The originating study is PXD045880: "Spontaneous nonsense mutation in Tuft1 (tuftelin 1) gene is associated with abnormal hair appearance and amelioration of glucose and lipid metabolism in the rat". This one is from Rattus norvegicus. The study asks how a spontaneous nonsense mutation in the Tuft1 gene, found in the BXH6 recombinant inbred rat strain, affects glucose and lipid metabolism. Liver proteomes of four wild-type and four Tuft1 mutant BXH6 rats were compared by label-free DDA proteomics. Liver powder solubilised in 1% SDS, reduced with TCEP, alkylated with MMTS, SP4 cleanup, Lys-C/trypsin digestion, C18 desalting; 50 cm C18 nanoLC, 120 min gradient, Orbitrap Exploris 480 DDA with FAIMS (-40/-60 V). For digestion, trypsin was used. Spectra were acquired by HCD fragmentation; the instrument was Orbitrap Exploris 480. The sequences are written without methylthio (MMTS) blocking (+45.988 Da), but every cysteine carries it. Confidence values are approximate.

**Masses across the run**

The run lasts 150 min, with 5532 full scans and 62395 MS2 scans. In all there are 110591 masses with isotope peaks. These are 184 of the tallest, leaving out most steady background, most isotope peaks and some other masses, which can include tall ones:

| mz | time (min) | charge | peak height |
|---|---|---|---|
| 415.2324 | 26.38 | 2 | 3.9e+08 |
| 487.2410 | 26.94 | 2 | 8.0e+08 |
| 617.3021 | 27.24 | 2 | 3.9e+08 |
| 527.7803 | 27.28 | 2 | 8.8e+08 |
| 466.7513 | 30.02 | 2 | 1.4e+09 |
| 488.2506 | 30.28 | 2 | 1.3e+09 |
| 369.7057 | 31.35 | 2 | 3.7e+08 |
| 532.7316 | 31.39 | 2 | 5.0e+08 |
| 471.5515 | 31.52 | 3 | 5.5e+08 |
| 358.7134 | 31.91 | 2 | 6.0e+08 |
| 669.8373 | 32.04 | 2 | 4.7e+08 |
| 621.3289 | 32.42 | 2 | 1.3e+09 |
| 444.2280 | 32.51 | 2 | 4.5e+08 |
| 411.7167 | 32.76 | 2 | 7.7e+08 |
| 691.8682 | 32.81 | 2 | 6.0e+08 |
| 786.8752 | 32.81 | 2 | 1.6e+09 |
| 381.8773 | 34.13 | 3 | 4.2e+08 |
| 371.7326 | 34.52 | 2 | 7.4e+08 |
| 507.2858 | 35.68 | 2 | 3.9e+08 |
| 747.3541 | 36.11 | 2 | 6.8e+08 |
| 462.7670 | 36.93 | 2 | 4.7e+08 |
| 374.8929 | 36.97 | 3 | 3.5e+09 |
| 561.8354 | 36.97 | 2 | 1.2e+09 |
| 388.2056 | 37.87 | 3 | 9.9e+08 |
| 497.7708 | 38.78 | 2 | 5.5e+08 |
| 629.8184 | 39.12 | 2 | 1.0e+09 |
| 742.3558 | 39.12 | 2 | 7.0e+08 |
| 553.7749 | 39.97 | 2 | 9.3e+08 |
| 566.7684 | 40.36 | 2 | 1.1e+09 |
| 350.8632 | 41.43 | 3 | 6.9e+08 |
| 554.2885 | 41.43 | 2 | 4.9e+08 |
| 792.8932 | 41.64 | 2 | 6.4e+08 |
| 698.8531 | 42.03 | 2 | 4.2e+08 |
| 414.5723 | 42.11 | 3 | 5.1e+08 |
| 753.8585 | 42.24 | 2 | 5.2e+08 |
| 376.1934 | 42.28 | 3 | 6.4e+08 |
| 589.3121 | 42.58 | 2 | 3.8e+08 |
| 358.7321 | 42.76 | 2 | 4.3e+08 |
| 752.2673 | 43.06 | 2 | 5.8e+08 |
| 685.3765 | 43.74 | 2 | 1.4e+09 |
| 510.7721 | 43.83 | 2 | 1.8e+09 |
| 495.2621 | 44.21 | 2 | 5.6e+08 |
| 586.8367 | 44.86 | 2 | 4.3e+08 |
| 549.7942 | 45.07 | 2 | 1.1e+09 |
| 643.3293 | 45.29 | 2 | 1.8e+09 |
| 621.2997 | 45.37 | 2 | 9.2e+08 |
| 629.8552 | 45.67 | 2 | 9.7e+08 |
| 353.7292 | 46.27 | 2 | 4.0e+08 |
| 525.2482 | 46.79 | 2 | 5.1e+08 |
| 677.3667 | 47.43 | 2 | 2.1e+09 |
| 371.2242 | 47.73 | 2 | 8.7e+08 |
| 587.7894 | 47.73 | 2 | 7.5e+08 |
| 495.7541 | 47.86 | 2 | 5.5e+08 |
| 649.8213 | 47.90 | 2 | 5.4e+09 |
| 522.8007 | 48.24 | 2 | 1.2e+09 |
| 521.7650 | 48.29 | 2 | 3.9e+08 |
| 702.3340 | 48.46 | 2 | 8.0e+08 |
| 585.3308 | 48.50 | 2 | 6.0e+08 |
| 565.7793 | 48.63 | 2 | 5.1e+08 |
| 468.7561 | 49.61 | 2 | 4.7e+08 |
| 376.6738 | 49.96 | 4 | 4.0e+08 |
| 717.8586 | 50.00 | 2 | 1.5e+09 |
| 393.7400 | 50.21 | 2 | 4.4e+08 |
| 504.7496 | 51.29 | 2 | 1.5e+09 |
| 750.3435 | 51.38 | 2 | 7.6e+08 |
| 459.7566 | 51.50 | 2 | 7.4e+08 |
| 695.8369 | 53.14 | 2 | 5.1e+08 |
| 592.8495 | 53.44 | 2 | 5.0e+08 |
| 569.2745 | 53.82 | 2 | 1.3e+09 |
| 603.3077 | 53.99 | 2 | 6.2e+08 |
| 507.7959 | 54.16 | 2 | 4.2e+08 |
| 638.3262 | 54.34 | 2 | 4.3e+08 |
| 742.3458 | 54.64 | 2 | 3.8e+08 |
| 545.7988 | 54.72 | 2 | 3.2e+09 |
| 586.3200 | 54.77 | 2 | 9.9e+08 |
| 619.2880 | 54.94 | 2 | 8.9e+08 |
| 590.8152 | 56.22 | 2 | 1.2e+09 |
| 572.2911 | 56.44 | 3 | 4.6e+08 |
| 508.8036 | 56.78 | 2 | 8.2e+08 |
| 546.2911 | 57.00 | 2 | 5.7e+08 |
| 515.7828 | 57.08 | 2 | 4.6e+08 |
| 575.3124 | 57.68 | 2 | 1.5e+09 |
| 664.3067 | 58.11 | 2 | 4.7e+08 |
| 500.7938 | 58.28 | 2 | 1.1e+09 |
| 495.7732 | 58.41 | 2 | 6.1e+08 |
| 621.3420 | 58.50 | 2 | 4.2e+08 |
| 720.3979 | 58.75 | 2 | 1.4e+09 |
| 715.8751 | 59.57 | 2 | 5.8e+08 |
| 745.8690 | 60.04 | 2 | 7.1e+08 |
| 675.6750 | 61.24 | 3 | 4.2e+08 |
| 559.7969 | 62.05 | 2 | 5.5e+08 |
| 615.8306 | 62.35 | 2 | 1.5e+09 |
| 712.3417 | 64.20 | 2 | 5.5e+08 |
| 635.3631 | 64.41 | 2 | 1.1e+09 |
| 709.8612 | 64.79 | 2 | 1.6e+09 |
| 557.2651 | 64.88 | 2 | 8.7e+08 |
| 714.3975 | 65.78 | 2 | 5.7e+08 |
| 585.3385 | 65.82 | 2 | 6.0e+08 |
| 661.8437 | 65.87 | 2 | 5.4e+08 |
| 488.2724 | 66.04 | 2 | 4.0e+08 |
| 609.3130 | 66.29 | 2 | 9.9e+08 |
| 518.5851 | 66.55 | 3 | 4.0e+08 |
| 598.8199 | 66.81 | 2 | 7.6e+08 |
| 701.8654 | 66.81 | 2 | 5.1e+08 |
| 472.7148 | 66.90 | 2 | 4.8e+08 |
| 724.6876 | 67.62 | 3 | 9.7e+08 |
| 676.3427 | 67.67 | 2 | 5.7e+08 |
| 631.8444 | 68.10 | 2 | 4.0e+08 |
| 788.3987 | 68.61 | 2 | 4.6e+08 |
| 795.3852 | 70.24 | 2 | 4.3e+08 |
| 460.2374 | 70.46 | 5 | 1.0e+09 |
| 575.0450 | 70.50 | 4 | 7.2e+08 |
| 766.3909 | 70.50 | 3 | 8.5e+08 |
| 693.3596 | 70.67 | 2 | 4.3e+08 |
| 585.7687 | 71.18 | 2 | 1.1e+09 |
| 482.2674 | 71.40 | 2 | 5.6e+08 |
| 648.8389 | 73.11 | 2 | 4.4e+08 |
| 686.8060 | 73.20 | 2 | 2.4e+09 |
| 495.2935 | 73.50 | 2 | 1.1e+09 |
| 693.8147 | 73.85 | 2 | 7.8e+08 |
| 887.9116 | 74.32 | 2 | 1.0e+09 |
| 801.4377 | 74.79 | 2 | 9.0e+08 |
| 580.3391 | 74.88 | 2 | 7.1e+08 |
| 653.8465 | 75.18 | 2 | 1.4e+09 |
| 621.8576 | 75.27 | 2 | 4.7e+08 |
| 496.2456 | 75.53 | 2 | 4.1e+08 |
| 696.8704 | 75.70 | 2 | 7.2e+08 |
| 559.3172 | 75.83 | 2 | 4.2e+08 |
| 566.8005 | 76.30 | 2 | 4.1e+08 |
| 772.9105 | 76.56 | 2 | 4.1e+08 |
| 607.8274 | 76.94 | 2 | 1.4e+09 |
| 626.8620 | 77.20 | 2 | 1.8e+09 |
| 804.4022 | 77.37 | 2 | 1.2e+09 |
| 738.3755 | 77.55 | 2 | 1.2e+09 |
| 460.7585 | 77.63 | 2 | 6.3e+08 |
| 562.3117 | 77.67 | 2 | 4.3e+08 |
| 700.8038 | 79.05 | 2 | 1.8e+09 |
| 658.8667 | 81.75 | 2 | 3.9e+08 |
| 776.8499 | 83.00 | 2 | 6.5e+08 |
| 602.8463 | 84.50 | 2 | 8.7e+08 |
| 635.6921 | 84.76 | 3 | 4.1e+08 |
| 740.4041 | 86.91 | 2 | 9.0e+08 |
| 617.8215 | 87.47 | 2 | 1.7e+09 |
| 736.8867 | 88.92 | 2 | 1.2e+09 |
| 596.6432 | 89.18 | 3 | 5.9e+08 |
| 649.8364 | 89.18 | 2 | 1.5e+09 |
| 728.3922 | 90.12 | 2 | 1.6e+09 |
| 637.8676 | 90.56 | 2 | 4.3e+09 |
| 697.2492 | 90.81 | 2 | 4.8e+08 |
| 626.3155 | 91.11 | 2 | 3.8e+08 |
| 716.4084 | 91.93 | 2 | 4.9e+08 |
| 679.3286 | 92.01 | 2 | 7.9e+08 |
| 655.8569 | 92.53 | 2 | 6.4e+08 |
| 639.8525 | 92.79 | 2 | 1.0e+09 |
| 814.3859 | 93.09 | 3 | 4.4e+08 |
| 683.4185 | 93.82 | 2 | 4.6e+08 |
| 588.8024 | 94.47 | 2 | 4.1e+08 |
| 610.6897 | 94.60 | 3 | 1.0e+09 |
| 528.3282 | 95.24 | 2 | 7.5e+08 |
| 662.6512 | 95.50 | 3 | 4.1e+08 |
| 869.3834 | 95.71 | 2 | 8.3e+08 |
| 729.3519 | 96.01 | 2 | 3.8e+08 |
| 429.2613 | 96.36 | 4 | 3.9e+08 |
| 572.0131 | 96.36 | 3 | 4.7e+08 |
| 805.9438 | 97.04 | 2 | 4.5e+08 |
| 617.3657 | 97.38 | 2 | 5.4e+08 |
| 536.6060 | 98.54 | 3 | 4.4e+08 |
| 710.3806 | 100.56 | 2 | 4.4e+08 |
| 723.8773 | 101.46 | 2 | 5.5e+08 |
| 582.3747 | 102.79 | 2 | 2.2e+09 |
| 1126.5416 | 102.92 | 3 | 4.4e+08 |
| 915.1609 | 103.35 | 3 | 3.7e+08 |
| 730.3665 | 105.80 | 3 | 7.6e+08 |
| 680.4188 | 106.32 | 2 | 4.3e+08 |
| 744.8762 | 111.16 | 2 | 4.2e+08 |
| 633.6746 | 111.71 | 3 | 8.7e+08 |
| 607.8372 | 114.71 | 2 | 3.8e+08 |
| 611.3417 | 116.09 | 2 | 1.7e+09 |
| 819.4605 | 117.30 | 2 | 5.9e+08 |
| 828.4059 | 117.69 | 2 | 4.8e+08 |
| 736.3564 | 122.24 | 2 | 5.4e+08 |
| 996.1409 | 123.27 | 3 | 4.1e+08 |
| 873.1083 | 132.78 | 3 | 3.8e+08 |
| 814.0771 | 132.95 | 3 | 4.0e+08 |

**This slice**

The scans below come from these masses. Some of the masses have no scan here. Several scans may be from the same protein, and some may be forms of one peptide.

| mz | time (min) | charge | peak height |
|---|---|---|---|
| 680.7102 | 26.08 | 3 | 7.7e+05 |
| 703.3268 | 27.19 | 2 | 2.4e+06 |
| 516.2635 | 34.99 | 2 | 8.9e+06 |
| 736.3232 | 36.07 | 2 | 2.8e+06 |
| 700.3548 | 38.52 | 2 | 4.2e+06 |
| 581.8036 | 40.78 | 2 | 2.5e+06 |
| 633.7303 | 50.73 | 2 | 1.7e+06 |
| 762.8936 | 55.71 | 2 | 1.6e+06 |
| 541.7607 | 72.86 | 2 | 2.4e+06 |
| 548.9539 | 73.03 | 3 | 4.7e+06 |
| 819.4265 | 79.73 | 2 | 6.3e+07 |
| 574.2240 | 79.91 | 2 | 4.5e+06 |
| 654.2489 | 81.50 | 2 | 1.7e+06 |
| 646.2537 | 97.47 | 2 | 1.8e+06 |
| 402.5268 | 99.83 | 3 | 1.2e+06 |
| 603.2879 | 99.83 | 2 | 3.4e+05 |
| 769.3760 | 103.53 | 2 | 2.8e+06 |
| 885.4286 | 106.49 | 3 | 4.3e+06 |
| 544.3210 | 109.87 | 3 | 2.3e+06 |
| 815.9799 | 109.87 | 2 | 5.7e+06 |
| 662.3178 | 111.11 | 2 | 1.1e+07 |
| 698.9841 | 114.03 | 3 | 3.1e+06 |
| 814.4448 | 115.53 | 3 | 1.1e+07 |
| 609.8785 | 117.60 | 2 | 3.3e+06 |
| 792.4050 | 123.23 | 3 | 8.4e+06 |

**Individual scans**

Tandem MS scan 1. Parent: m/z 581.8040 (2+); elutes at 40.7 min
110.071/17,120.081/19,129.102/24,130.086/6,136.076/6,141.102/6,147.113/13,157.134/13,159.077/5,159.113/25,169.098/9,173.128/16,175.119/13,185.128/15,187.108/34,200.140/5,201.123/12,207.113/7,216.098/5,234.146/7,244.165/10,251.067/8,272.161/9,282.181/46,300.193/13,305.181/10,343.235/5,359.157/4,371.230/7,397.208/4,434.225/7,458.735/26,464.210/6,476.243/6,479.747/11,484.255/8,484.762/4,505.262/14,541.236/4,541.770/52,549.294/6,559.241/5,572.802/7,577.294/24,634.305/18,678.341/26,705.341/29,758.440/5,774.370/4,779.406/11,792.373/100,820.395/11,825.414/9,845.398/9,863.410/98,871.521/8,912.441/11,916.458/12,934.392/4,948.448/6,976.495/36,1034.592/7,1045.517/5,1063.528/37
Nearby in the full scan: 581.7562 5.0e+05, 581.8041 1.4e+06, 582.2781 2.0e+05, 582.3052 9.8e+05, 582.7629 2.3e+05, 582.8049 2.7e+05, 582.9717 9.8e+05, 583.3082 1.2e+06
Assignment: VSLASAEAEASK, probability 0.99
Peak labels: y1-H2O (129.102) | y1-NH3 (130.086) | y1 (147.113) | int. LA-CO (157.134) | int. AS (159.077) | a2 (159.113) | b2-H2O (169.098) | int. SL-CO (173.128) | int. LA (185.128) | b2 (187.108) | int. SL (201.123) | y2 (234.146) | int. SLA (272.161) | b3-H2O (282.181) | b3 (300.193) | y3 (305.181) | a4 (343.235) | int. ASAE (359.157) | b4 (371.230) | y4 (434.225) | y10-H2O^2 (479.747) | y5 (505.262) | y6 (634.305) | y7 (705.341) | y8-H2O (774.370) | y8 (792.373) | y9-H2O (845.398) | y9 (863.410) | y10 (976.495) | y11-H2O (1045.517) | y11 (1063.528)
Apparently also in the isolation window: TNQGWLDSSR, 2+, precursor 582.28. Ions: y1 (175.119) | b2 (216.098) | y4 (464.210) | y5 (577.294) | y7 (820.395) | y8 (948.448)

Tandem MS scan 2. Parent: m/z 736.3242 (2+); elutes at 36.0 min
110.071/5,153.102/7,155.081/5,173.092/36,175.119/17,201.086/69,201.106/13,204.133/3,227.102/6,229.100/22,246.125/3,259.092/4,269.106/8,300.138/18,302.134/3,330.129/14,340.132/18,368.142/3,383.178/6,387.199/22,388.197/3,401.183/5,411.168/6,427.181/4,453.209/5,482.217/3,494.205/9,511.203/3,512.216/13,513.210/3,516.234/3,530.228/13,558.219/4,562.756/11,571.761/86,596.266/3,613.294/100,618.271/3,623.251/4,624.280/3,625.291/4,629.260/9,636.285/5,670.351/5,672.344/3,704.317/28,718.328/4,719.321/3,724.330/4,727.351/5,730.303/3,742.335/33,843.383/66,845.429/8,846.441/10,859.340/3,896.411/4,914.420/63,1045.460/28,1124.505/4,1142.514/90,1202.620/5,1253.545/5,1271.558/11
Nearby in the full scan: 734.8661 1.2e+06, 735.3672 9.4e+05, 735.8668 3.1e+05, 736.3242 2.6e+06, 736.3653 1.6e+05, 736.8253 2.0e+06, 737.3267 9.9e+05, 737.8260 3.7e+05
Assignment: AEEPMATEPEPDR, probability 0.99
Peak labels: a2 (173.092) | y1 (175.119) | b2 (201.086) | int. PM-CO (201.106) | int. EP (227.102) | int. PM (229.100) | int. EE (259.092) | int. PMA (300.138) | a3 (302.134) | b3 (330.129) | y3 (387.199) | int. PMAT (401.183) | b4 (427.181) | a5 (530.228) | b5 (558.219) | y10-H2O^2 (562.756) | y10^2 (571.761) | y5-NH3 (596.266) | y5 (613.294) | b6 (629.260) | y11^2 (636.285) | y6-H2O (724.330) | b7 (730.303) | y6 (742.335) | y7 (843.383) | y8-H2O (896.411) | y8 (914.420) | y9 (1045.460) | y10-H2O (1124.505) | y10 (1142.514) | y11-H2O (1253.545) | y11 (1271.558)

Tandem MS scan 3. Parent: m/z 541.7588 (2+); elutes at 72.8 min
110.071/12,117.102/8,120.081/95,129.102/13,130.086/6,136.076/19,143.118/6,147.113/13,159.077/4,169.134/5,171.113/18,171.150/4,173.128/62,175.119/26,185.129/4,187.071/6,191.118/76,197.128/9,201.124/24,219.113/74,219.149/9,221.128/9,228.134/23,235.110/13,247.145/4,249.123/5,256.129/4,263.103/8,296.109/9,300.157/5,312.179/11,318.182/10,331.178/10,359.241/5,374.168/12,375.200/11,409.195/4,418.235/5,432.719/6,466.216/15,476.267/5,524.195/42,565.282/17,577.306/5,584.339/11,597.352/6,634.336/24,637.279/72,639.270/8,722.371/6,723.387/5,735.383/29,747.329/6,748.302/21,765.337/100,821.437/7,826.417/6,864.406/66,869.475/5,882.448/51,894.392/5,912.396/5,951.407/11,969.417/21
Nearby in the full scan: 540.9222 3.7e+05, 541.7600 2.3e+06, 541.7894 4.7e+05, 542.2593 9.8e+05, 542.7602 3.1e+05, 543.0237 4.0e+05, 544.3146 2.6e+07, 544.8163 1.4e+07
Assignment: AFVQLCAER, probability 0.99
Peak labels: immonium F (120.081) | y1 (175.119) | a2 (191.118) | b2 (219.113) | int. FV-CO (219.149) | int. VQ (228.134) | int. FV (247.145) | b3 (318.182) | y6-H2O^2 (374.168) | y3 (375.200) | y4 (524.195) | y5 (637.279) | y6-H2O (747.329) | y6 (765.337) | y7 (864.406)

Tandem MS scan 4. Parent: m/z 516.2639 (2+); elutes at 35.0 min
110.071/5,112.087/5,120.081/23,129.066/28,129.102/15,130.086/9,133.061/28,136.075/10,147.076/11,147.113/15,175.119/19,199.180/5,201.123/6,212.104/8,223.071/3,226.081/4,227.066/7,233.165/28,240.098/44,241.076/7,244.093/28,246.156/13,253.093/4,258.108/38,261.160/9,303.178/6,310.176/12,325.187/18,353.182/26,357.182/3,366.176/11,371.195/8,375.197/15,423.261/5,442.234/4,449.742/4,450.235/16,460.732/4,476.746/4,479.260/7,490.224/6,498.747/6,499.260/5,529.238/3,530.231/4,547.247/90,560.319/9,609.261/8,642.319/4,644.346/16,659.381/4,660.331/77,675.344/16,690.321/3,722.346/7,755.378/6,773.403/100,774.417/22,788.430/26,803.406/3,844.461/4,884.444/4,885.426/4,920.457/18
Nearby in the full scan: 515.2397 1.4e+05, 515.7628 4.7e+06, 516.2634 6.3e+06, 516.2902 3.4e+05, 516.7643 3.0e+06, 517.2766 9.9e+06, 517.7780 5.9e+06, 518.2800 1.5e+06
Assignment: DQLDHIYK, probability 0.98
Peak labels: immonium H (110.071) | y1-H2O (129.102) | y1-NH3 (130.086) | immonium Y (136.075) | y1 (147.113) | b2-H2O (226.081) | b2-NH3 (227.066) | b2 (244.093) | y2 (310.176) | y3 (423.261) | y7-H2O^2 (449.742) | y7-NH3^2 (450.235) | y4 (560.319) | b5 (609.261) | y5 (675.344) | b6 (722.346) | y6 (788.430)
Apparently also in the isolation window: EQILGDEAR, 2+, precursor 515.76. Ions: y1 (175.119) | y2 (246.156) | b2 (258.108) | b3 (371.195) | y3 (375.197) | y4 (490.224) | y5 (547.247) | y6 (660.331)

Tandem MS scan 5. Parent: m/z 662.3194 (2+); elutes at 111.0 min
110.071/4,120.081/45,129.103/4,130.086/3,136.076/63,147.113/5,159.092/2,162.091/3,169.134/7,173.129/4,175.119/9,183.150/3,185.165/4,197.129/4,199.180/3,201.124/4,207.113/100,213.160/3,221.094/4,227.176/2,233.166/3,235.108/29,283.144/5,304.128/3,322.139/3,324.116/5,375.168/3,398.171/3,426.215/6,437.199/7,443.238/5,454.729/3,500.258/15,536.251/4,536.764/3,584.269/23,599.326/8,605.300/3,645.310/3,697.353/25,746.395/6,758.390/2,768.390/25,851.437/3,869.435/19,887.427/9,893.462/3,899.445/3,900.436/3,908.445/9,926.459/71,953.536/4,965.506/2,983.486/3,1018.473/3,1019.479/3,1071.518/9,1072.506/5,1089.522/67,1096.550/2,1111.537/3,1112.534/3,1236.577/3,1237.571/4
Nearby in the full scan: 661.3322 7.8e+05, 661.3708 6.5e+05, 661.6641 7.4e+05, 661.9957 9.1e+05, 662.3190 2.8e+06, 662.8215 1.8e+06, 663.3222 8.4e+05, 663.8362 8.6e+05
Assignment: SFYGTALFLCR, probability 0.99
Peak labels: immonium F (120.081) | immonium Y (136.076) | y1 (175.119) | a2 (207.113) | int. YG (221.094) | b2 (235.108) | int. YGT-H2O (304.128) | int. YGT (322.139) | y2 (324.116) | b3 (398.171) | y7-H2O^2 (426.215) | y3 (437.199) | y8-H2O^2 (454.729) | y4 (584.269) | y5 (697.353) | y6 (768.390) | y7 (869.435) | b8 (887.427) | y8-H2O (908.445) | y8 (926.459) | y9-H2O (1071.518) | y9-NH3 (1072.506) | y9 (1089.522)

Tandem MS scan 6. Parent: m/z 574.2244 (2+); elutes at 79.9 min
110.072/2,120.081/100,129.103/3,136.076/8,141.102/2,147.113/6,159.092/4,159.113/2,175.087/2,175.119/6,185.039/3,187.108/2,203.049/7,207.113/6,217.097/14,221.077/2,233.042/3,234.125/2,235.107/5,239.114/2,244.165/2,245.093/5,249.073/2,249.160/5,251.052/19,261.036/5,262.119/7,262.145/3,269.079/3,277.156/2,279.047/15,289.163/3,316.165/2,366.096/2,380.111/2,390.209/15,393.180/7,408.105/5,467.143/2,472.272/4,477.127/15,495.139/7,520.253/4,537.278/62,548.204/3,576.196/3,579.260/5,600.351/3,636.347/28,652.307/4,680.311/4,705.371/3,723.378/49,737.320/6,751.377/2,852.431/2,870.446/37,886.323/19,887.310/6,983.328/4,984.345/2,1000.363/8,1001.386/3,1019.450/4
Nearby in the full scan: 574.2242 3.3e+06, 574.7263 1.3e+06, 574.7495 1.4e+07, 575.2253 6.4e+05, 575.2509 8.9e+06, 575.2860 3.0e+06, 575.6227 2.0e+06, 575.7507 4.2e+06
Assignment: FNCGTWMDK, probability 0.99
Peak labels: immonium F (120.081) | y1-H2O (129.103) | y1 (147.113) | immonium W (159.092) | a2 (234.125) | b2-NH3 (245.093) | b2 (262.119) | y2 (262.145) | y3 (393.180) | y4 (579.260) | y5 (680.311) | y6 (737.320) | y7 (886.323) | b8-H2O (983.328) | y8 (1000.363)
Apparently also in the isolation window: ECFSVFTNR, 2+, precursor 574.75. Ions: y1 (175.119) | b2 (279.047) | y2 (289.163) | y3 (390.209) | y4 (537.278) | y5 (636.347) | y6 (723.378) | y7 (870.446) | y8 (1019.450)

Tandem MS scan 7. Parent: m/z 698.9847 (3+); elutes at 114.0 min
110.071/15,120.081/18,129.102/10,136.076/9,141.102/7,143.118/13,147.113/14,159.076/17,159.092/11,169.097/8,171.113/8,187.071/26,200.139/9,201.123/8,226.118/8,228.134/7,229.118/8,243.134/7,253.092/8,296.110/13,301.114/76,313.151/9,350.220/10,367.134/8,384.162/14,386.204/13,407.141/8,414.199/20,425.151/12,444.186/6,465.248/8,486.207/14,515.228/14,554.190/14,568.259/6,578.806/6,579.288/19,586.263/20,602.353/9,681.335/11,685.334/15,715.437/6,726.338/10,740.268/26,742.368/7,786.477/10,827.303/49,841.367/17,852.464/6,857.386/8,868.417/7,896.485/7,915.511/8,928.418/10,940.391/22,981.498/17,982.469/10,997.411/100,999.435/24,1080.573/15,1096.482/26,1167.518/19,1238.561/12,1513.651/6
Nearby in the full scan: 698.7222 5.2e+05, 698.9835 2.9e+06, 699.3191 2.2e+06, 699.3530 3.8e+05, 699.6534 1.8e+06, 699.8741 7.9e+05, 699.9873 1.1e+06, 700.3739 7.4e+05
Assignment: DANLPAGSMAAVGLSWEECK, probability 0.99
Peak labels: y1-H2O (129.102) | int. PA-CO (141.102) | int. AV-CO (143.118) | y1 (147.113) | a2 (159.076) | immonium W (159.092) | int. PA (169.097) | int. AV (171.113) | b2 (187.071) | int. NL-CO (200.139) | int. LS (201.123) | int. PAG (226.118) | int. NL (228.134) | y2 (296.110) | b3 (301.114) | int. PAGS (313.151) | a4 (386.204) | y3-H2O (407.141) | b4 (414.199) | y3 (425.151) | int. PAGSMA (515.228) | y4 (554.190) | b8 (726.338) | y5 (740.268) | y6 (827.303) | y16^2 (841.367) | b9 (857.386) | b10 (928.418) | y7 (940.391) | y8 (997.411) | y9 (1096.482) | y10 (1167.518) | y11 (1238.561) | y14 (1513.651)

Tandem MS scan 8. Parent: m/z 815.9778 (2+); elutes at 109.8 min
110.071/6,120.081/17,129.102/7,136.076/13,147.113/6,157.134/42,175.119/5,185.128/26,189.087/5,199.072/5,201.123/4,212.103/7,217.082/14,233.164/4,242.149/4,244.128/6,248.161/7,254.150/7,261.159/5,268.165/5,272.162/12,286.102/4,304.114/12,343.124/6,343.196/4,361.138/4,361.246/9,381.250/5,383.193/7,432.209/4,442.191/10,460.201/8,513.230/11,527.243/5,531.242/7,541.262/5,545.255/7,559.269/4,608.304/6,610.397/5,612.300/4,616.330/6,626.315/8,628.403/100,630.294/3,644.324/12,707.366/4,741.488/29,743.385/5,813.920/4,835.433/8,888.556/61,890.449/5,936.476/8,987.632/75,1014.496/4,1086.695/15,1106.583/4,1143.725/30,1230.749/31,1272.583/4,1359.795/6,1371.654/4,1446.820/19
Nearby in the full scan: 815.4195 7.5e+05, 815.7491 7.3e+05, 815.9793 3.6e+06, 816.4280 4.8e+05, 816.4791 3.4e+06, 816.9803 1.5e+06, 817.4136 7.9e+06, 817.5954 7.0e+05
Assignment: AISESGVVFLPGLLTK, probability 0.99
Peak labels: immonium F (120.081) | y1-H2O (129.102) | y1 (147.113) | a2 (157.134) | b2 (185.128) | int. SE-CO (189.087) | int. SE-H2O (199.072) | int. IS (201.123) | int. SE (217.082) | int. FL-CO (233.164) | int. SGV (244.128) | y2 (248.161) | b3-H2O (254.150) | int. FL (261.159) | int. LPG (268.165) | b3 (272.162) | int. SES-H2O (286.102) | int. SES (304.114) | int. SGVV (343.196) | int. SESG (361.138) | y3 (361.246) | int. LPGL (381.250) | b4-H2O (383.193) | b6-H2O (527.243) | b6 (545.255) | y6-H2O (610.397) | a7 (616.330) | b7-H2O (626.315) | y6 (628.403) | b7 (644.324) | y7 (741.488) | b8 (743.385) | y8 (888.556) | y9 (987.632) | y10 (1086.695) | y11 (1143.725) | y12 (1230.749) | y13 (1359.795) | y14 (1446.820)

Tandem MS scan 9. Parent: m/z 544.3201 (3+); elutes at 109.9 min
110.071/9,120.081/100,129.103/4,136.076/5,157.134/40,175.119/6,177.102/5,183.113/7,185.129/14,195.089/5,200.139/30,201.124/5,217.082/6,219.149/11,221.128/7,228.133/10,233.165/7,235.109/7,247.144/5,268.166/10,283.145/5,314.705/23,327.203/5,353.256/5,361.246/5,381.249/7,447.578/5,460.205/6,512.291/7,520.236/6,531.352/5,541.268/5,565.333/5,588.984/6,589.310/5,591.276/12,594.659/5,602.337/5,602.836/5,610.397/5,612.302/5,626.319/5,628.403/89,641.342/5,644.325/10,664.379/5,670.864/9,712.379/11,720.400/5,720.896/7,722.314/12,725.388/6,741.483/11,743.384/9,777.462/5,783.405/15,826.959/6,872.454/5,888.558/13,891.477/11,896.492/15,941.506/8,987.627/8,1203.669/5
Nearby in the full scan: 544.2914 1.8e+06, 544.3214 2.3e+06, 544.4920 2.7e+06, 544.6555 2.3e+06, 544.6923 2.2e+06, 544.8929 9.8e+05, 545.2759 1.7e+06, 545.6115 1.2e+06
The same neutral mass as scan 8, in a different charge state and at about the same time. Recurring here: scan 8's b2, b7, y3, y6, y7, y8 and y9.
Assignment: AISESGVVFLPGLLTK, probability 0.90
Peak labels: immonium F (120.081) | y1-H2O (129.103) | a2 (157.134) | int. IS-H2O (183.113) | b2 (185.129) | int. IS (201.124) | int. SE (217.082) | int. VF-CO (219.149) | int. VF (247.144) | int. LPG (268.166) | y6^2 (314.705) | y3 (361.246) | int. LPGL (381.249) | y5 (531.352) | y6-H2O (610.397) | b7-H2O (626.319) | y6 (628.403) | b7 (644.325) | b8-H2O (725.388) | y7 (741.483) | b9-H2O (872.454) | y8 (888.558) | y9 (987.627)

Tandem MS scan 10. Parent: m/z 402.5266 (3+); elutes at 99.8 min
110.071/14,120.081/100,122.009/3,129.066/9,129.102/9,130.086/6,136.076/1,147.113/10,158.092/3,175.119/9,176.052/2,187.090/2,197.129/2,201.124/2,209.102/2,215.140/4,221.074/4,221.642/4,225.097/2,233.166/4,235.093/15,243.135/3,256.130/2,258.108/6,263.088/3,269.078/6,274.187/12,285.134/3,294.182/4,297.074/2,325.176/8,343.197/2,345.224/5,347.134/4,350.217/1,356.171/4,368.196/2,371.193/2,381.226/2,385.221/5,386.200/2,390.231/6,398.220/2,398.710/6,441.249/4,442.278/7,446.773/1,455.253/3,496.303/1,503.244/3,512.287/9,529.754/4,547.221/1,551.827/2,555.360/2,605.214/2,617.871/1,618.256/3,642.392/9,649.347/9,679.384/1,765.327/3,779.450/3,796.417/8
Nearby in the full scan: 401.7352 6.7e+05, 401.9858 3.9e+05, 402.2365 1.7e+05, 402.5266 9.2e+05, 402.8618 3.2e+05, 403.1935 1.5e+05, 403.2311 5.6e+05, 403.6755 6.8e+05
Assignment: FCLFHAFFK, probability 0.99
Peak labels: immonium H (110.071) | immonium F (120.081) | y1-H2O (129.102) | y1-NH3 (130.086) | y1 (147.113) | int. HA (209.102) | int. CL-CO (235.093) | int. CL (263.088) | a2 (269.078) | int. FH (285.134) | y2 (294.182) | b2 (297.074) | y5^2 (325.176) | int. FHA (356.171) | int. LFH (398.220) | y6^2 (398.710) | y3 (441.249) | y7^2 (455.253) | int. FHAF (503.244) | y4 (512.287) | y8^2 (529.754) | y5 (649.347) | b6 (765.327) | y6 (796.417)

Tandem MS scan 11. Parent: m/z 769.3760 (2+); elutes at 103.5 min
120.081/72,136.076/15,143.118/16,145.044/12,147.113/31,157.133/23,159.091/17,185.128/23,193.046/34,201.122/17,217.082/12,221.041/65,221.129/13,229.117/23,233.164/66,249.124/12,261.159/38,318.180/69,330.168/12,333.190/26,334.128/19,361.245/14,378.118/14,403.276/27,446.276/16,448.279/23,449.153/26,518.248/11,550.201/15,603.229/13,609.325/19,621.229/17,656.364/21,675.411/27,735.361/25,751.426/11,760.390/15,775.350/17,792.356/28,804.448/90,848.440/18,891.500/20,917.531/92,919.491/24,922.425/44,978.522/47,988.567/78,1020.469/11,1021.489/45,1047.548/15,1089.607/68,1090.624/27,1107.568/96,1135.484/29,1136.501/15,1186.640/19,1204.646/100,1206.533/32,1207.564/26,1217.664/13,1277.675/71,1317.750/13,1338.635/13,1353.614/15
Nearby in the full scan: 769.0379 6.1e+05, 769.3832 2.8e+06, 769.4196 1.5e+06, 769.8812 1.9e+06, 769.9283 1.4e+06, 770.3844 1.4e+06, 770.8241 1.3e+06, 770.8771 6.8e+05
Assignment: ACIDTALENLSTLK, probability 0.90
Peak labels: y1 (147.113) | a2 (193.046) | b2 (221.041) | int. IDT (330.168) | b3 (334.128) | y3 (361.245) | int. CID (378.118) | y4 (448.279) | b4 (449.153) | b5 (550.201) | b6-H2O (603.229) | y6 (675.411) | y7 (804.448) | y8 (917.531) | y9 (988.567) | y10 (1089.607) | y11-H2O (1186.640) | y11 (1204.646)

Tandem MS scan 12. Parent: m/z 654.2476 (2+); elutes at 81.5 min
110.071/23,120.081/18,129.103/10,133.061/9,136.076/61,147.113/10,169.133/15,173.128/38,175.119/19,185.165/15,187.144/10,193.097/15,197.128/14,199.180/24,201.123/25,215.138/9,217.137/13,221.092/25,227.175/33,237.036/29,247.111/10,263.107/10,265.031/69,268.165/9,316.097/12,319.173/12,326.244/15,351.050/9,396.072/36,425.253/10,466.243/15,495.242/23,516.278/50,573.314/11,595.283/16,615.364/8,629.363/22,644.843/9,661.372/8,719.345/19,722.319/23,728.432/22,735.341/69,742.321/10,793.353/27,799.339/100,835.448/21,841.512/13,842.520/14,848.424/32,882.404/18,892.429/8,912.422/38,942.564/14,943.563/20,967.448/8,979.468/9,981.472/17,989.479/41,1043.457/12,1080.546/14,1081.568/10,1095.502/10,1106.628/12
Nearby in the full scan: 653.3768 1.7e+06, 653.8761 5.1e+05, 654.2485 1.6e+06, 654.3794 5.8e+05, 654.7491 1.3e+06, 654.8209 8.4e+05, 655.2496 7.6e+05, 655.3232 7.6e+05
Assignment: DCMLGM(ox)EFSGR, probability 0.99
Peak labels: immonium F (120.081) | y1 (175.119) | a2 (237.036) | b2 (265.031) | y3 (319.173) | b3 (396.072) | y4 (466.243) | y5 (595.283) | y7-CH4SO (735.341) | y6 (742.321) | y7 (799.339) | y8-CH4SO (848.424) | y8 (912.422) | y9-CH4SO (979.468) | y9 (1043.457)
Apparently also in the isolation window: SLYTLVLPQGSK, 2+, precursor 653.38. Ions: y1 (147.113) | b2 (201.123) | y5 (516.278) | y6 (629.363) | y7 (728.432) | y8 (841.512) | y9 (942.564)

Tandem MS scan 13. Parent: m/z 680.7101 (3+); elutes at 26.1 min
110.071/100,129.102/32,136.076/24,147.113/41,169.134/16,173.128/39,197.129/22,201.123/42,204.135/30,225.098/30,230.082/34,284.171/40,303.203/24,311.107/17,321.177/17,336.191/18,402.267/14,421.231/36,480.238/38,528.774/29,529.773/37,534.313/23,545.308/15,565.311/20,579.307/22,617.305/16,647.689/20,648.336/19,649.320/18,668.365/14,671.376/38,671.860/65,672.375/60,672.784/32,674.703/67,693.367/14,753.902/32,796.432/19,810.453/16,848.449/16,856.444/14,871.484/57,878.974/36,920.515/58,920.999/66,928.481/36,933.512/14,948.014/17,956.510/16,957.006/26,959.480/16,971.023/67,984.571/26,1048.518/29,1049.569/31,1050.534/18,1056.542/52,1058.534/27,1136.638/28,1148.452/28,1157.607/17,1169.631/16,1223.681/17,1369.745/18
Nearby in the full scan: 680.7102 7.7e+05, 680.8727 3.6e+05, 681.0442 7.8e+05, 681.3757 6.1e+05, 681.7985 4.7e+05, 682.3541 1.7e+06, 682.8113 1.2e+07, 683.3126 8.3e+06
Assignment: VTSTRPQSAQISIHIHHK, probability 0.99
Peak labels: immonium H (110.071) | y1-H2O (129.102) | y1 (147.113) | a2 (173.128) | b2 (201.123) | y2 (284.171) | y5^2 (336.191) | y3 (421.231) | b10^2 (528.774) | y4 (534.313) | b5 (545.308) | y17^3 (647.689) | y5 (671.376) | p-H2O^3 (674.703) | b14^2 (753.902) | b15^2 (810.453) | y7 (871.484) | b16^2 (878.974) | y16^2 (920.515) | b9 (928.481) | y17^2 (971.023) | y8 (984.571) | b10 (1056.542) | b11 (1169.631) | b13 (1369.745)

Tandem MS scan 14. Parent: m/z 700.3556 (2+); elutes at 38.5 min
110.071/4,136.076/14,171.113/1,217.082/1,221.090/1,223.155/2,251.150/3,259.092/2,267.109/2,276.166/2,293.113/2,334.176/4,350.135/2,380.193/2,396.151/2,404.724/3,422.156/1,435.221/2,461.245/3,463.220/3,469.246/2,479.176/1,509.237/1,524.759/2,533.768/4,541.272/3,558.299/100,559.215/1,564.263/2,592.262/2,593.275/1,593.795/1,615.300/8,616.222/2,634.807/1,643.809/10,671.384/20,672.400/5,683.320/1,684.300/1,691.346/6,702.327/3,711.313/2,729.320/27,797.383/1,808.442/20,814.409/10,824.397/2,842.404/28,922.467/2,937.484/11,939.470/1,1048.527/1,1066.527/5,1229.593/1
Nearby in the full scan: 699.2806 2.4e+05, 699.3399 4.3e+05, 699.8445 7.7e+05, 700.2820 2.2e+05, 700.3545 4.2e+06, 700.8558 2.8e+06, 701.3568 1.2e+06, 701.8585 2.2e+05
Assignment: LGYEEHIPGQTR, probability 0.99
Peak labels: immonium H (110.071) | immonium Y (136.076) | b2 (171.113) | int. GY (221.090) | int. HI-CO (223.155) | int. HI (251.150) | int. EE (259.092) | int. EH (267.109) | y2 (276.166) | int. YE (293.113) | b3 (334.176) | int. GYE (350.135) | int. EHI (380.193) | int. EEH (396.151) | y7^2 (404.724) | int. YEE (422.156) | a4 (435.221) | y4 (461.245) | b4 (463.220) | y8^2 (469.246) | int. GYEE (479.176) | int. EEHI (509.237) | y9-H2O^2 (524.759) | y9^2 (533.768) | y5-NH3 (541.272) | y5 (558.299) | int. YEEH (559.215) | a5 (564.263) | b5 (592.262) | y10^2 (615.300) | y11-H2O^2 (634.807) | y11^2 (643.809) | y6 (671.384) | p-H2O^2 (691.346) | b6-H2O (711.313) | b6 (729.320) | y7 (808.442) | a7 (814.409) | b7-H2O (824.397) | b7 (842.404) | y8 (937.484) | y9 (1066.527) | y10 (1229.593)

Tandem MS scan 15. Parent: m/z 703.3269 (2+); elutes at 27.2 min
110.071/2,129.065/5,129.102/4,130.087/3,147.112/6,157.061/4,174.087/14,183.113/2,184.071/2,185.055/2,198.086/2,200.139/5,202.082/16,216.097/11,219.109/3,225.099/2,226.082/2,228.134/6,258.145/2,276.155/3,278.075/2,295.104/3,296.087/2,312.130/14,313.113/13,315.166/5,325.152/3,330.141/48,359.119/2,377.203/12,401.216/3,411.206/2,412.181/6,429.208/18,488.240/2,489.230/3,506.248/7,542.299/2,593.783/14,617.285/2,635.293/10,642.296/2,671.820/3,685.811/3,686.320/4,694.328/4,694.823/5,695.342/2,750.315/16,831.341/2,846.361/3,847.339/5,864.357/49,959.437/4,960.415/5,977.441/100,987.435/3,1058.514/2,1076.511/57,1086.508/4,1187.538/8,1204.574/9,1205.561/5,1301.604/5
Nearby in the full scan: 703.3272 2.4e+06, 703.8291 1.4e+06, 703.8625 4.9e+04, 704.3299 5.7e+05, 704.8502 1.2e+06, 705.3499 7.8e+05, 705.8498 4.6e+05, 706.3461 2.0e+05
Assignment: NSQVLNDEETEK, probability 0.99
Peak labels: y1-H2O (129.102) | y1-NH3 (130.087) | y1 (147.112) | a2 (174.087) | b2-H2O (184.071) | b2-NH3 (185.055) | int. SQ-H2O (198.086) | int. QV-CO (200.139) | b2 (202.082) | int. SQ (216.097) | int. QV (228.134) | y2-H2O (258.145) | y2 (276.155) | b3-H2O (312.130) | b3-NH3 (313.113) | int. SQV (315.166) | b3 (330.141) | int. NDE (359.119) | y3 (377.203) | a4 (401.216) | b4-NH3 (412.181) | b4 (429.208) | y8^2 (489.230) | y4 (506.248) | b5 (542.299) | y10-H2O^2 (593.783) | y5 (635.293) | y6 (750.315) | y7-NH3 (847.339) | y7 (864.357) | y8-H2O (959.437) | y8-NH3 (960.415) | y8 (977.441) | y9 (1076.511) | y10-NH3 (1187.538) | y10 (1204.574)

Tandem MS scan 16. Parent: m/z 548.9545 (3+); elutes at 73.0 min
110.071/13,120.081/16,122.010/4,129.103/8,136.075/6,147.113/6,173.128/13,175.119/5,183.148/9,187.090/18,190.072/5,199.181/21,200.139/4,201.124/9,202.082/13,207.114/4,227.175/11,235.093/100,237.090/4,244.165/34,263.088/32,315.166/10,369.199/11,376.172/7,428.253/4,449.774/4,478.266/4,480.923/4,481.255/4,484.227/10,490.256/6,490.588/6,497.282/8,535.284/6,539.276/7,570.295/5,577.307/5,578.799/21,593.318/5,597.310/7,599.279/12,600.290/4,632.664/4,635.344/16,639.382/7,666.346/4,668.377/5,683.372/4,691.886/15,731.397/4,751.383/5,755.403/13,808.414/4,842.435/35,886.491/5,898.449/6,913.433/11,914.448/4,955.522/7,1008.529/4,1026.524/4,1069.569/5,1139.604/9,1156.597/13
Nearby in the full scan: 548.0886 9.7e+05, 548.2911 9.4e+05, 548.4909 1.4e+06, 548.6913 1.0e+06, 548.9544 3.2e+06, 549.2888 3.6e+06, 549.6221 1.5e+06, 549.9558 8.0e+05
Assignment: CILLSNLSSTSHVPK, probability 0.99
Peak labels: immonium H (110.071) | a1 (122.010) | y1-H2O (129.103) | y1 (147.113) | int. LS-CO (173.128) | int. IL-CO (199.181) | int. LS (201.124) | int. SN (202.082) | int. IL (227.175) | a2 (235.093) | y2 (244.165) | b2 (263.088) | int. LSN (315.166) | y7-H2O^2 (369.199) | b3 (376.172) | int. LLSN (428.253) | y9^2 (478.266) | y10^2 (535.284) | y11-NH3^2 (570.295) | y11^2 (578.799) | y12^2 (635.344) | y6 (668.377) | y13-NH3^2 (683.372) | y13^2 (691.886) | y7 (755.403) | y8 (842.435) | y9 (955.522) | y10 (1069.569) | y11 (1156.597)

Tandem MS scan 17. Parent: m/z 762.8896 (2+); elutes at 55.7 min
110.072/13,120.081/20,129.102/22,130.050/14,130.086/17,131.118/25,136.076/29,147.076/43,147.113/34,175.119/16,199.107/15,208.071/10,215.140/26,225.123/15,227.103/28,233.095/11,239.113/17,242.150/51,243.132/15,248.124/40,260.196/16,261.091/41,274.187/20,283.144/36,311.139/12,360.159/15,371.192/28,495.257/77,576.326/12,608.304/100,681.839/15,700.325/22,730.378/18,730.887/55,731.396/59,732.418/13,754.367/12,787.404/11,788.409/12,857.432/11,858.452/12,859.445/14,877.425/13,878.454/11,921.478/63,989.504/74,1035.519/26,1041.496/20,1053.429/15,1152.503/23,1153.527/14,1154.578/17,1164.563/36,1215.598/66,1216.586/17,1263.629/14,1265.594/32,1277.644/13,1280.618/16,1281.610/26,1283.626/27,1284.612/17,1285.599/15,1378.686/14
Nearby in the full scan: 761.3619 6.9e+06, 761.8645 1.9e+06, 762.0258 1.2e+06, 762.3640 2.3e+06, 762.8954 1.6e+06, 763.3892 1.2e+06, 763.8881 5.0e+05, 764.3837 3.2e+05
Assignment: LQELNQVHDSLTQ, probability 0.99
Peak labels: immonium H (110.072) | y1-NH3 (130.050) | y1 (147.076) | b2-NH3 (225.123) | b2 (242.150) | y2 (248.124) | b3 (371.192) | y6 (700.325) | p-NH3^2 (754.367) | y9 (1041.496) | y10 (1154.578) | b10 (1164.563) | b11 (1277.644) | y11 (1283.626) | b12 (1378.686)

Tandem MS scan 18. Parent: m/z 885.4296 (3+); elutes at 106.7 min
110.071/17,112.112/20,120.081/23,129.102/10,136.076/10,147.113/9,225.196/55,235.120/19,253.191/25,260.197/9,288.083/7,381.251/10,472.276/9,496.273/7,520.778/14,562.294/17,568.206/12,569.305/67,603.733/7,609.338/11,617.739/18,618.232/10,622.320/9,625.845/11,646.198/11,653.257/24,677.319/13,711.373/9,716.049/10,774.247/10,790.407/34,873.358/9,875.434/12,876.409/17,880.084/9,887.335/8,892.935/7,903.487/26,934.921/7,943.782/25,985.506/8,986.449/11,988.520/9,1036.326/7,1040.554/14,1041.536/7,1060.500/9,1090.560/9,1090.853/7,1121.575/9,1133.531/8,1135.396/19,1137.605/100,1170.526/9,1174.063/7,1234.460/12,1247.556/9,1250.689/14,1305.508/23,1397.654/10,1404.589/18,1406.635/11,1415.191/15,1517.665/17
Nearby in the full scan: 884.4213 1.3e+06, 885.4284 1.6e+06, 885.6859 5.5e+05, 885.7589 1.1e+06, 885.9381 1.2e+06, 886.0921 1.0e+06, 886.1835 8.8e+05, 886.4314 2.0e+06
Assignment: TCEEHQLCVVAVLPHILDTGATGR, probability 0.99
Peak labels: immonium H (110.071) | int. PH (235.120) | int. AVLP (381.251) | y10^2 (520.778) | y6 (562.294) | b9^2 (568.206) | y11^2 (569.305) | b10^2 (617.739) | y12^2 (625.845) | b5 (646.198) | b11^2 (653.257) | y7 (677.319) | b6 (774.247) | y8 (790.407) | b7 (887.335) | y9 (903.487) | b8 (1036.326) | y10 (1040.554) | b9 (1135.396) | y11 (1137.605) | b10 (1234.460) | y12 (1250.689) | b11 (1305.508) | b12 (1404.589) | b13 (1517.665)

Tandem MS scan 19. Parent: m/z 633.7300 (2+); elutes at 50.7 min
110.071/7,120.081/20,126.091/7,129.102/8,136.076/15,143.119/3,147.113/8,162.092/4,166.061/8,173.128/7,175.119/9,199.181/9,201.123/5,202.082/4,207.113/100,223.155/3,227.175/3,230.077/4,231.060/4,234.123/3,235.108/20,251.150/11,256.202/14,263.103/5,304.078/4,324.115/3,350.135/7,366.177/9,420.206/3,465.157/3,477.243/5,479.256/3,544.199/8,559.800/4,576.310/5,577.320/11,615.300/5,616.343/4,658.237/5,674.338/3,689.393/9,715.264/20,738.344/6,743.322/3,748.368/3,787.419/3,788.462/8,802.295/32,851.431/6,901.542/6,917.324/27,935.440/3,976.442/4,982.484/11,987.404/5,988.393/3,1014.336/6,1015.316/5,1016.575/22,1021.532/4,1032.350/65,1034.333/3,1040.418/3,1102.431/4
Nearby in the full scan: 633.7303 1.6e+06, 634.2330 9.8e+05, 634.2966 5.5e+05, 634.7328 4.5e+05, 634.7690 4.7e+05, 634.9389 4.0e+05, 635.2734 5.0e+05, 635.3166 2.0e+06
Assignment: SFDDSGNGYCR, probability 0.99
Peak labels: immonium F (120.081) | immonium Y (136.076) | y1 (175.119) | a2 (207.113) | int. DD (231.060) | b2 (235.108) | int. FD (263.103) | y2 (324.115) | b3 (350.135) | b4 (465.157) | y4 (544.199) | y5 (658.237) | y6 (715.264) | y7 (802.295) | y8 (917.324) | y9-H2O (1014.336) | y9-NH3 (1015.316) | y9 (1032.350)

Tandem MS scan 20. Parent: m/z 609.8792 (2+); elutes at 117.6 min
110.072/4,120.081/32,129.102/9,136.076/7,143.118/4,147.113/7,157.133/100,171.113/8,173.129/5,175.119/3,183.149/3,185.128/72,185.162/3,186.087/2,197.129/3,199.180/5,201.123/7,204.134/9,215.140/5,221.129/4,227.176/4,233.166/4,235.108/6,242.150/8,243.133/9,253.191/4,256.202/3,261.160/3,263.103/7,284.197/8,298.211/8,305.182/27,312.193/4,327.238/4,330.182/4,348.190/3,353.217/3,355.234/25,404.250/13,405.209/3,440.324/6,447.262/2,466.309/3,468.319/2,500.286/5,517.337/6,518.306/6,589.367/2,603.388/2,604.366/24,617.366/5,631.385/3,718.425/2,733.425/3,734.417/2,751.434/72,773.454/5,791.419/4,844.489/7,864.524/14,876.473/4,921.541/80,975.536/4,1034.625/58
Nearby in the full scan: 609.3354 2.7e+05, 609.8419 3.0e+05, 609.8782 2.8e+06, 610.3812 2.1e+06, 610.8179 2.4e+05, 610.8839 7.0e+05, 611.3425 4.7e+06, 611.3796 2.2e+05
Assignment: AILGIFSLVTGK, probability 0.99
Peak labels: immonium F (120.081) | y1-H2O (129.102) | int. LG-CO (143.118) | y1 (147.113) | a2 (157.133) | int. LG (171.113) | int. SL-CO (173.129) | b2 (185.128) | int. IL-CO (199.180) | int. SL (201.123) | y2 (204.134) | int. IL (227.176) | int. IF-CO (233.166) | int. FS (235.108) | int. IF (261.160) | int. ILG (284.197) | b3 (298.211) | y3 (305.182) | a4 (327.238) | int. IFS-H2O (330.182) | int. IFS (348.190) | b4 (355.234) | y4 (404.250) | a5 (440.324) | int. FSLV (447.262) | b5 (468.319) | y5 (517.337) | y6 (604.366) | y7-H2O (733.425) | y7 (751.434) | y8 (864.524) | y9 (921.541) | y10 (1034.625)

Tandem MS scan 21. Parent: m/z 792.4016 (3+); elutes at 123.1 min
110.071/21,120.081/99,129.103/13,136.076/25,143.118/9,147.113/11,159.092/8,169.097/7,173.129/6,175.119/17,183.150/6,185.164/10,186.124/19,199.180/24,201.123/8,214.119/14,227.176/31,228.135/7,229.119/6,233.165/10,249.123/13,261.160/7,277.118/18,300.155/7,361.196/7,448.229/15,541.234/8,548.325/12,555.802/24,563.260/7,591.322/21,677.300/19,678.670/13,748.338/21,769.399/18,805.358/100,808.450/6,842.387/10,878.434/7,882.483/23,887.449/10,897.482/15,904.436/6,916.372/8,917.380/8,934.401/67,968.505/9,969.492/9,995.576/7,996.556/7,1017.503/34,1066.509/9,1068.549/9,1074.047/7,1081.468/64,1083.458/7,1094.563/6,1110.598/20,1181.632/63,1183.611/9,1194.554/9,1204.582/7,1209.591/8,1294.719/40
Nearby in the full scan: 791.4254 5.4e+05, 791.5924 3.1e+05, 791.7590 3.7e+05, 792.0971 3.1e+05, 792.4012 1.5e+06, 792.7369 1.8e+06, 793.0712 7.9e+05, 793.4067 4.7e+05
Assignment: NVTFHGILLDALFEGANDSWR, probability 0.99
Peak labels: immonium H (110.071) | immonium F (120.081) | immonium W (159.092) | int. VT-CO (173.129) | y1 (175.119) | a2 (186.124) | int. IL-CO (199.180) | int. VT (201.123) | b2 (214.119) | int. IL (227.176) | int. LD (229.119) | int. LF-CO (233.165) | int. TF (249.123) | int. LF (261.160) | int. FE (277.118) | int. LDA (300.155) | y2 (361.196) | y3 (448.229) | y9^2 (541.234) | b10^2 (555.802) | y4 (563.260) | b11^2 (591.322) | y5 (677.300) | y6 (748.338) | b7 (769.399) | y7 (805.358) | b8 (882.483) | y8-NH3 (917.380) | y8 (934.401) | b9 (995.576) | y9 (1081.468) | b10 (1110.598) | b11 (1181.632) | y10 (1194.554) | b12 (1294.719)

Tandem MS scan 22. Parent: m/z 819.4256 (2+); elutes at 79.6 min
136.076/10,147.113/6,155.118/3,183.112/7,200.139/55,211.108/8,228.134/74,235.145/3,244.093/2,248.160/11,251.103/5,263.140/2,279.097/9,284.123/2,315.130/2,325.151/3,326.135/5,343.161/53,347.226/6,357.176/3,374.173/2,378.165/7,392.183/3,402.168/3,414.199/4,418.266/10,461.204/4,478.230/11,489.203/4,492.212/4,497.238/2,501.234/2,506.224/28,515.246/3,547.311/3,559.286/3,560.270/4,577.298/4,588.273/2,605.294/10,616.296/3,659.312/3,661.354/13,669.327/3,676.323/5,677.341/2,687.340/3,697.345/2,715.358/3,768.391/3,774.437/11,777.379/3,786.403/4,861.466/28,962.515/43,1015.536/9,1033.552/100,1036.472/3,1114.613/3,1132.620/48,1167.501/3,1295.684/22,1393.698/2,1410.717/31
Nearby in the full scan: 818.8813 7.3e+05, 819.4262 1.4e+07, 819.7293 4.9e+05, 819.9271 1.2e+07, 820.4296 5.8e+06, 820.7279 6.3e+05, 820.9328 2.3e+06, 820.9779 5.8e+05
Assignment: NLDYVATSINEAVTK, probability 0.99
Peak labels: immonium Y (136.076) | y1 (147.113) | a2 (200.139) | b2-NH3 (211.108) | b2 (228.134) | int. YV-CO (235.145) | int. NE (244.093) | y2 (248.160) | int. DY-CO (251.103) | int. YV (263.140) | int. DY (279.097) | int. NEA (315.130) | b3-H2O (325.151) | b3-NH3 (326.135) | b3 (343.161) | y3 (347.226) | int. INE (357.176) | int. DYV (378.165) | int. LDY (392.183) | int. NEAV (414.199) | y4 (418.266) | a4 (478.230) | b4-NH3 (489.203) | b4 (506.224) | y5 (547.311) | a5 (577.298) | b5-NH3 (588.273) | b5 (605.294) | y6 (661.354) | b6 (676.323) | y13-NH3^2 (697.345) | y7 (774.437) | b7 (777.379) | y8 (861.466) | y9 (962.515) | y10-H2O (1015.536) | y10 (1033.552) | y11-H2O (1114.613) | y11 (1132.620) | y12 (1295.684) | y13-NH3 (1393.698) | y13 (1410.717)

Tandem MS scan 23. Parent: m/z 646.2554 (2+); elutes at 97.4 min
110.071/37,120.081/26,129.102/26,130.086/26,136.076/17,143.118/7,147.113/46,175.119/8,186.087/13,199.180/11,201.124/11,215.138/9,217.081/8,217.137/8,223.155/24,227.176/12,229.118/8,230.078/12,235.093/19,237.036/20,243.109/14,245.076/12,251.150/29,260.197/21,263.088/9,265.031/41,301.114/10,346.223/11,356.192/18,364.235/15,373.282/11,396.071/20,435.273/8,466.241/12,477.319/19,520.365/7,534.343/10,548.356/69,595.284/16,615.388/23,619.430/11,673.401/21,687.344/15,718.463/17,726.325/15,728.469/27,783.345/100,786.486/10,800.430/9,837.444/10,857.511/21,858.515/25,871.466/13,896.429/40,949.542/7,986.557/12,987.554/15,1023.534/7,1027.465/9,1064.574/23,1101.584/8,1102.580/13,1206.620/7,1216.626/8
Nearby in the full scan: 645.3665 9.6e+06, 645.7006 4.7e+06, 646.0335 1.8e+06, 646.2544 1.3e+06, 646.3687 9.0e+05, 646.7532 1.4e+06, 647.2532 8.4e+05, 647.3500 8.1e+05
Relative to scan 12, the neutral mass is about 15.98 Da lighter. The peaks in common include scan 12's b2, b3, y1, y4 and y5. Shifted by that mass: scan 12's y6 to 726.325, y7 to 783.345, y8 to 896.429, y9 to 1027.465.
Assignment: DCMLGMEFSGR, probability 0.99
Peak labels: immonium F (120.081) | y1 (175.119) | a2 (237.036) | b2 (265.031) | b3 (396.071) | y4 (466.241) | y5 (595.284) | y6 (726.325) | y7 (783.345) | y8 (896.429) | y9 (1027.465)
Apparently also in the isolation window: HILLAVANDEELNQLLK, 3+, precursor 645.03. Ions: y1 (147.113) | b2 (251.150) | y2 (260.197) | b3 (364.235) | y3 (373.282) | b4 (477.319) | b5 (548.356) | b7 (718.463) | y6 (728.469) | y7 (857.511) | y8 (986.557) | y9 (1101.584)

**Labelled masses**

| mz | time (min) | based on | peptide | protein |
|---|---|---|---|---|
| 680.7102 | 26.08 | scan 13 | VTSTRPQSAQISIHIHHK | Tmem176b |
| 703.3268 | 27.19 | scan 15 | NSQVLNDEETEK | Tmem176b |
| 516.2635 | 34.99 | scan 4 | DQLDHIYK | Cluh |
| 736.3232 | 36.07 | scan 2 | AEEPMATEPEPDR | Cluh |
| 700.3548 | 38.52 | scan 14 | LGYEEHIPGQTR | Cluh |
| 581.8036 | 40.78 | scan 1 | VSLASAEAEASK | Apol7al1 |
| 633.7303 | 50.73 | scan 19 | SFDDSGNGYCR | Fasn |
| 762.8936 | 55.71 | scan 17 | LQELNQVHDSLTQ | Apol7al1 |
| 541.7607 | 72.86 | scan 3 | AFVQLCAER | Nadsyn1 |
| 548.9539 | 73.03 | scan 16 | CILLSNLSSTSHVPK | Fasn |
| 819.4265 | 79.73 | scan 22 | NLDYVATSINEAVTK | Got1 |
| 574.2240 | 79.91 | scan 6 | FNCGTWMDK | Agl |
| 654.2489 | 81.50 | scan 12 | DCMLGM(ox)EFSGR | Fasn |
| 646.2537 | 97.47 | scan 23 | DCMLGMEFSGR | Fasn |
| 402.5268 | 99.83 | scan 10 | FCLFHAFFK | Mybbp1a |
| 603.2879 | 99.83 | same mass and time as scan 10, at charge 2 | FCLFHAFFK | Mybbp1a |
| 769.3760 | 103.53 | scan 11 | ACIDTALENLSTLK | Fasn |
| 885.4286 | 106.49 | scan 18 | TCEEHQLCVVAVLPHILDTGATGR | Pdia6 |
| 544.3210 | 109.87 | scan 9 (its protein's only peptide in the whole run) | AISESGVVFLPGLLTK | Ces1f (rests on one peptide) |
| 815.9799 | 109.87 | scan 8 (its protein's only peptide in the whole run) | AISESGVVFLPGLLTK | Ces1f (rests on one peptide) |
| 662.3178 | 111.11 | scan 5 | SFYGTALFLCR | Fasn |
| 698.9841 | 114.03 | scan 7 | DANLPAGSMAAVGLSWEECK | Fasn |
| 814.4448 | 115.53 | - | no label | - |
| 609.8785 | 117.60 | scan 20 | AILGIFSLVTGK | Nadsyn1 |
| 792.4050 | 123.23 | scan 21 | NVTFHGILLDALFEGANDSWR | Fasn |

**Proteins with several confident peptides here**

- Scans 1 and 17: 2 peptides of Apolipoprotein L 7a like 1 (Apol7al1, A0A0G2JXY3). These scans cover residues 253-264 and 402-414 of its 414 residues.
- Scans 2, 4 and 14: 3 peptides of Clustered mitochondria protein homolog (Cluh, A0A0U1RRV5). These scans cover residues 382-393, 843-850 and 1316-1328 of its 1349 residues.
- Scans 3 and 20: 2 peptides of Glutamine-dependent NAD(+) synthetase (Nadsyn1, Q812E8). These scans cover residues 453-464 and 549-557 of its 725 residues.
- Scans 5, 7, 11, 12, 16, 19, 21 and 23: 7 peptides of Fatty acid synthase (Fasn, P12785). These scans cover residues 214-224, 612-631, 1221-1234, 1388-1398, 1464-1478, 1590-1600 and 1782-1802 of its 2505 residues.
- Scans 13 and 15: 2 peptides of Transmembrane protein 176B (Tmem176b, Q925D4). These scans cover residues 13-30 and 231-242 of its 263 residues.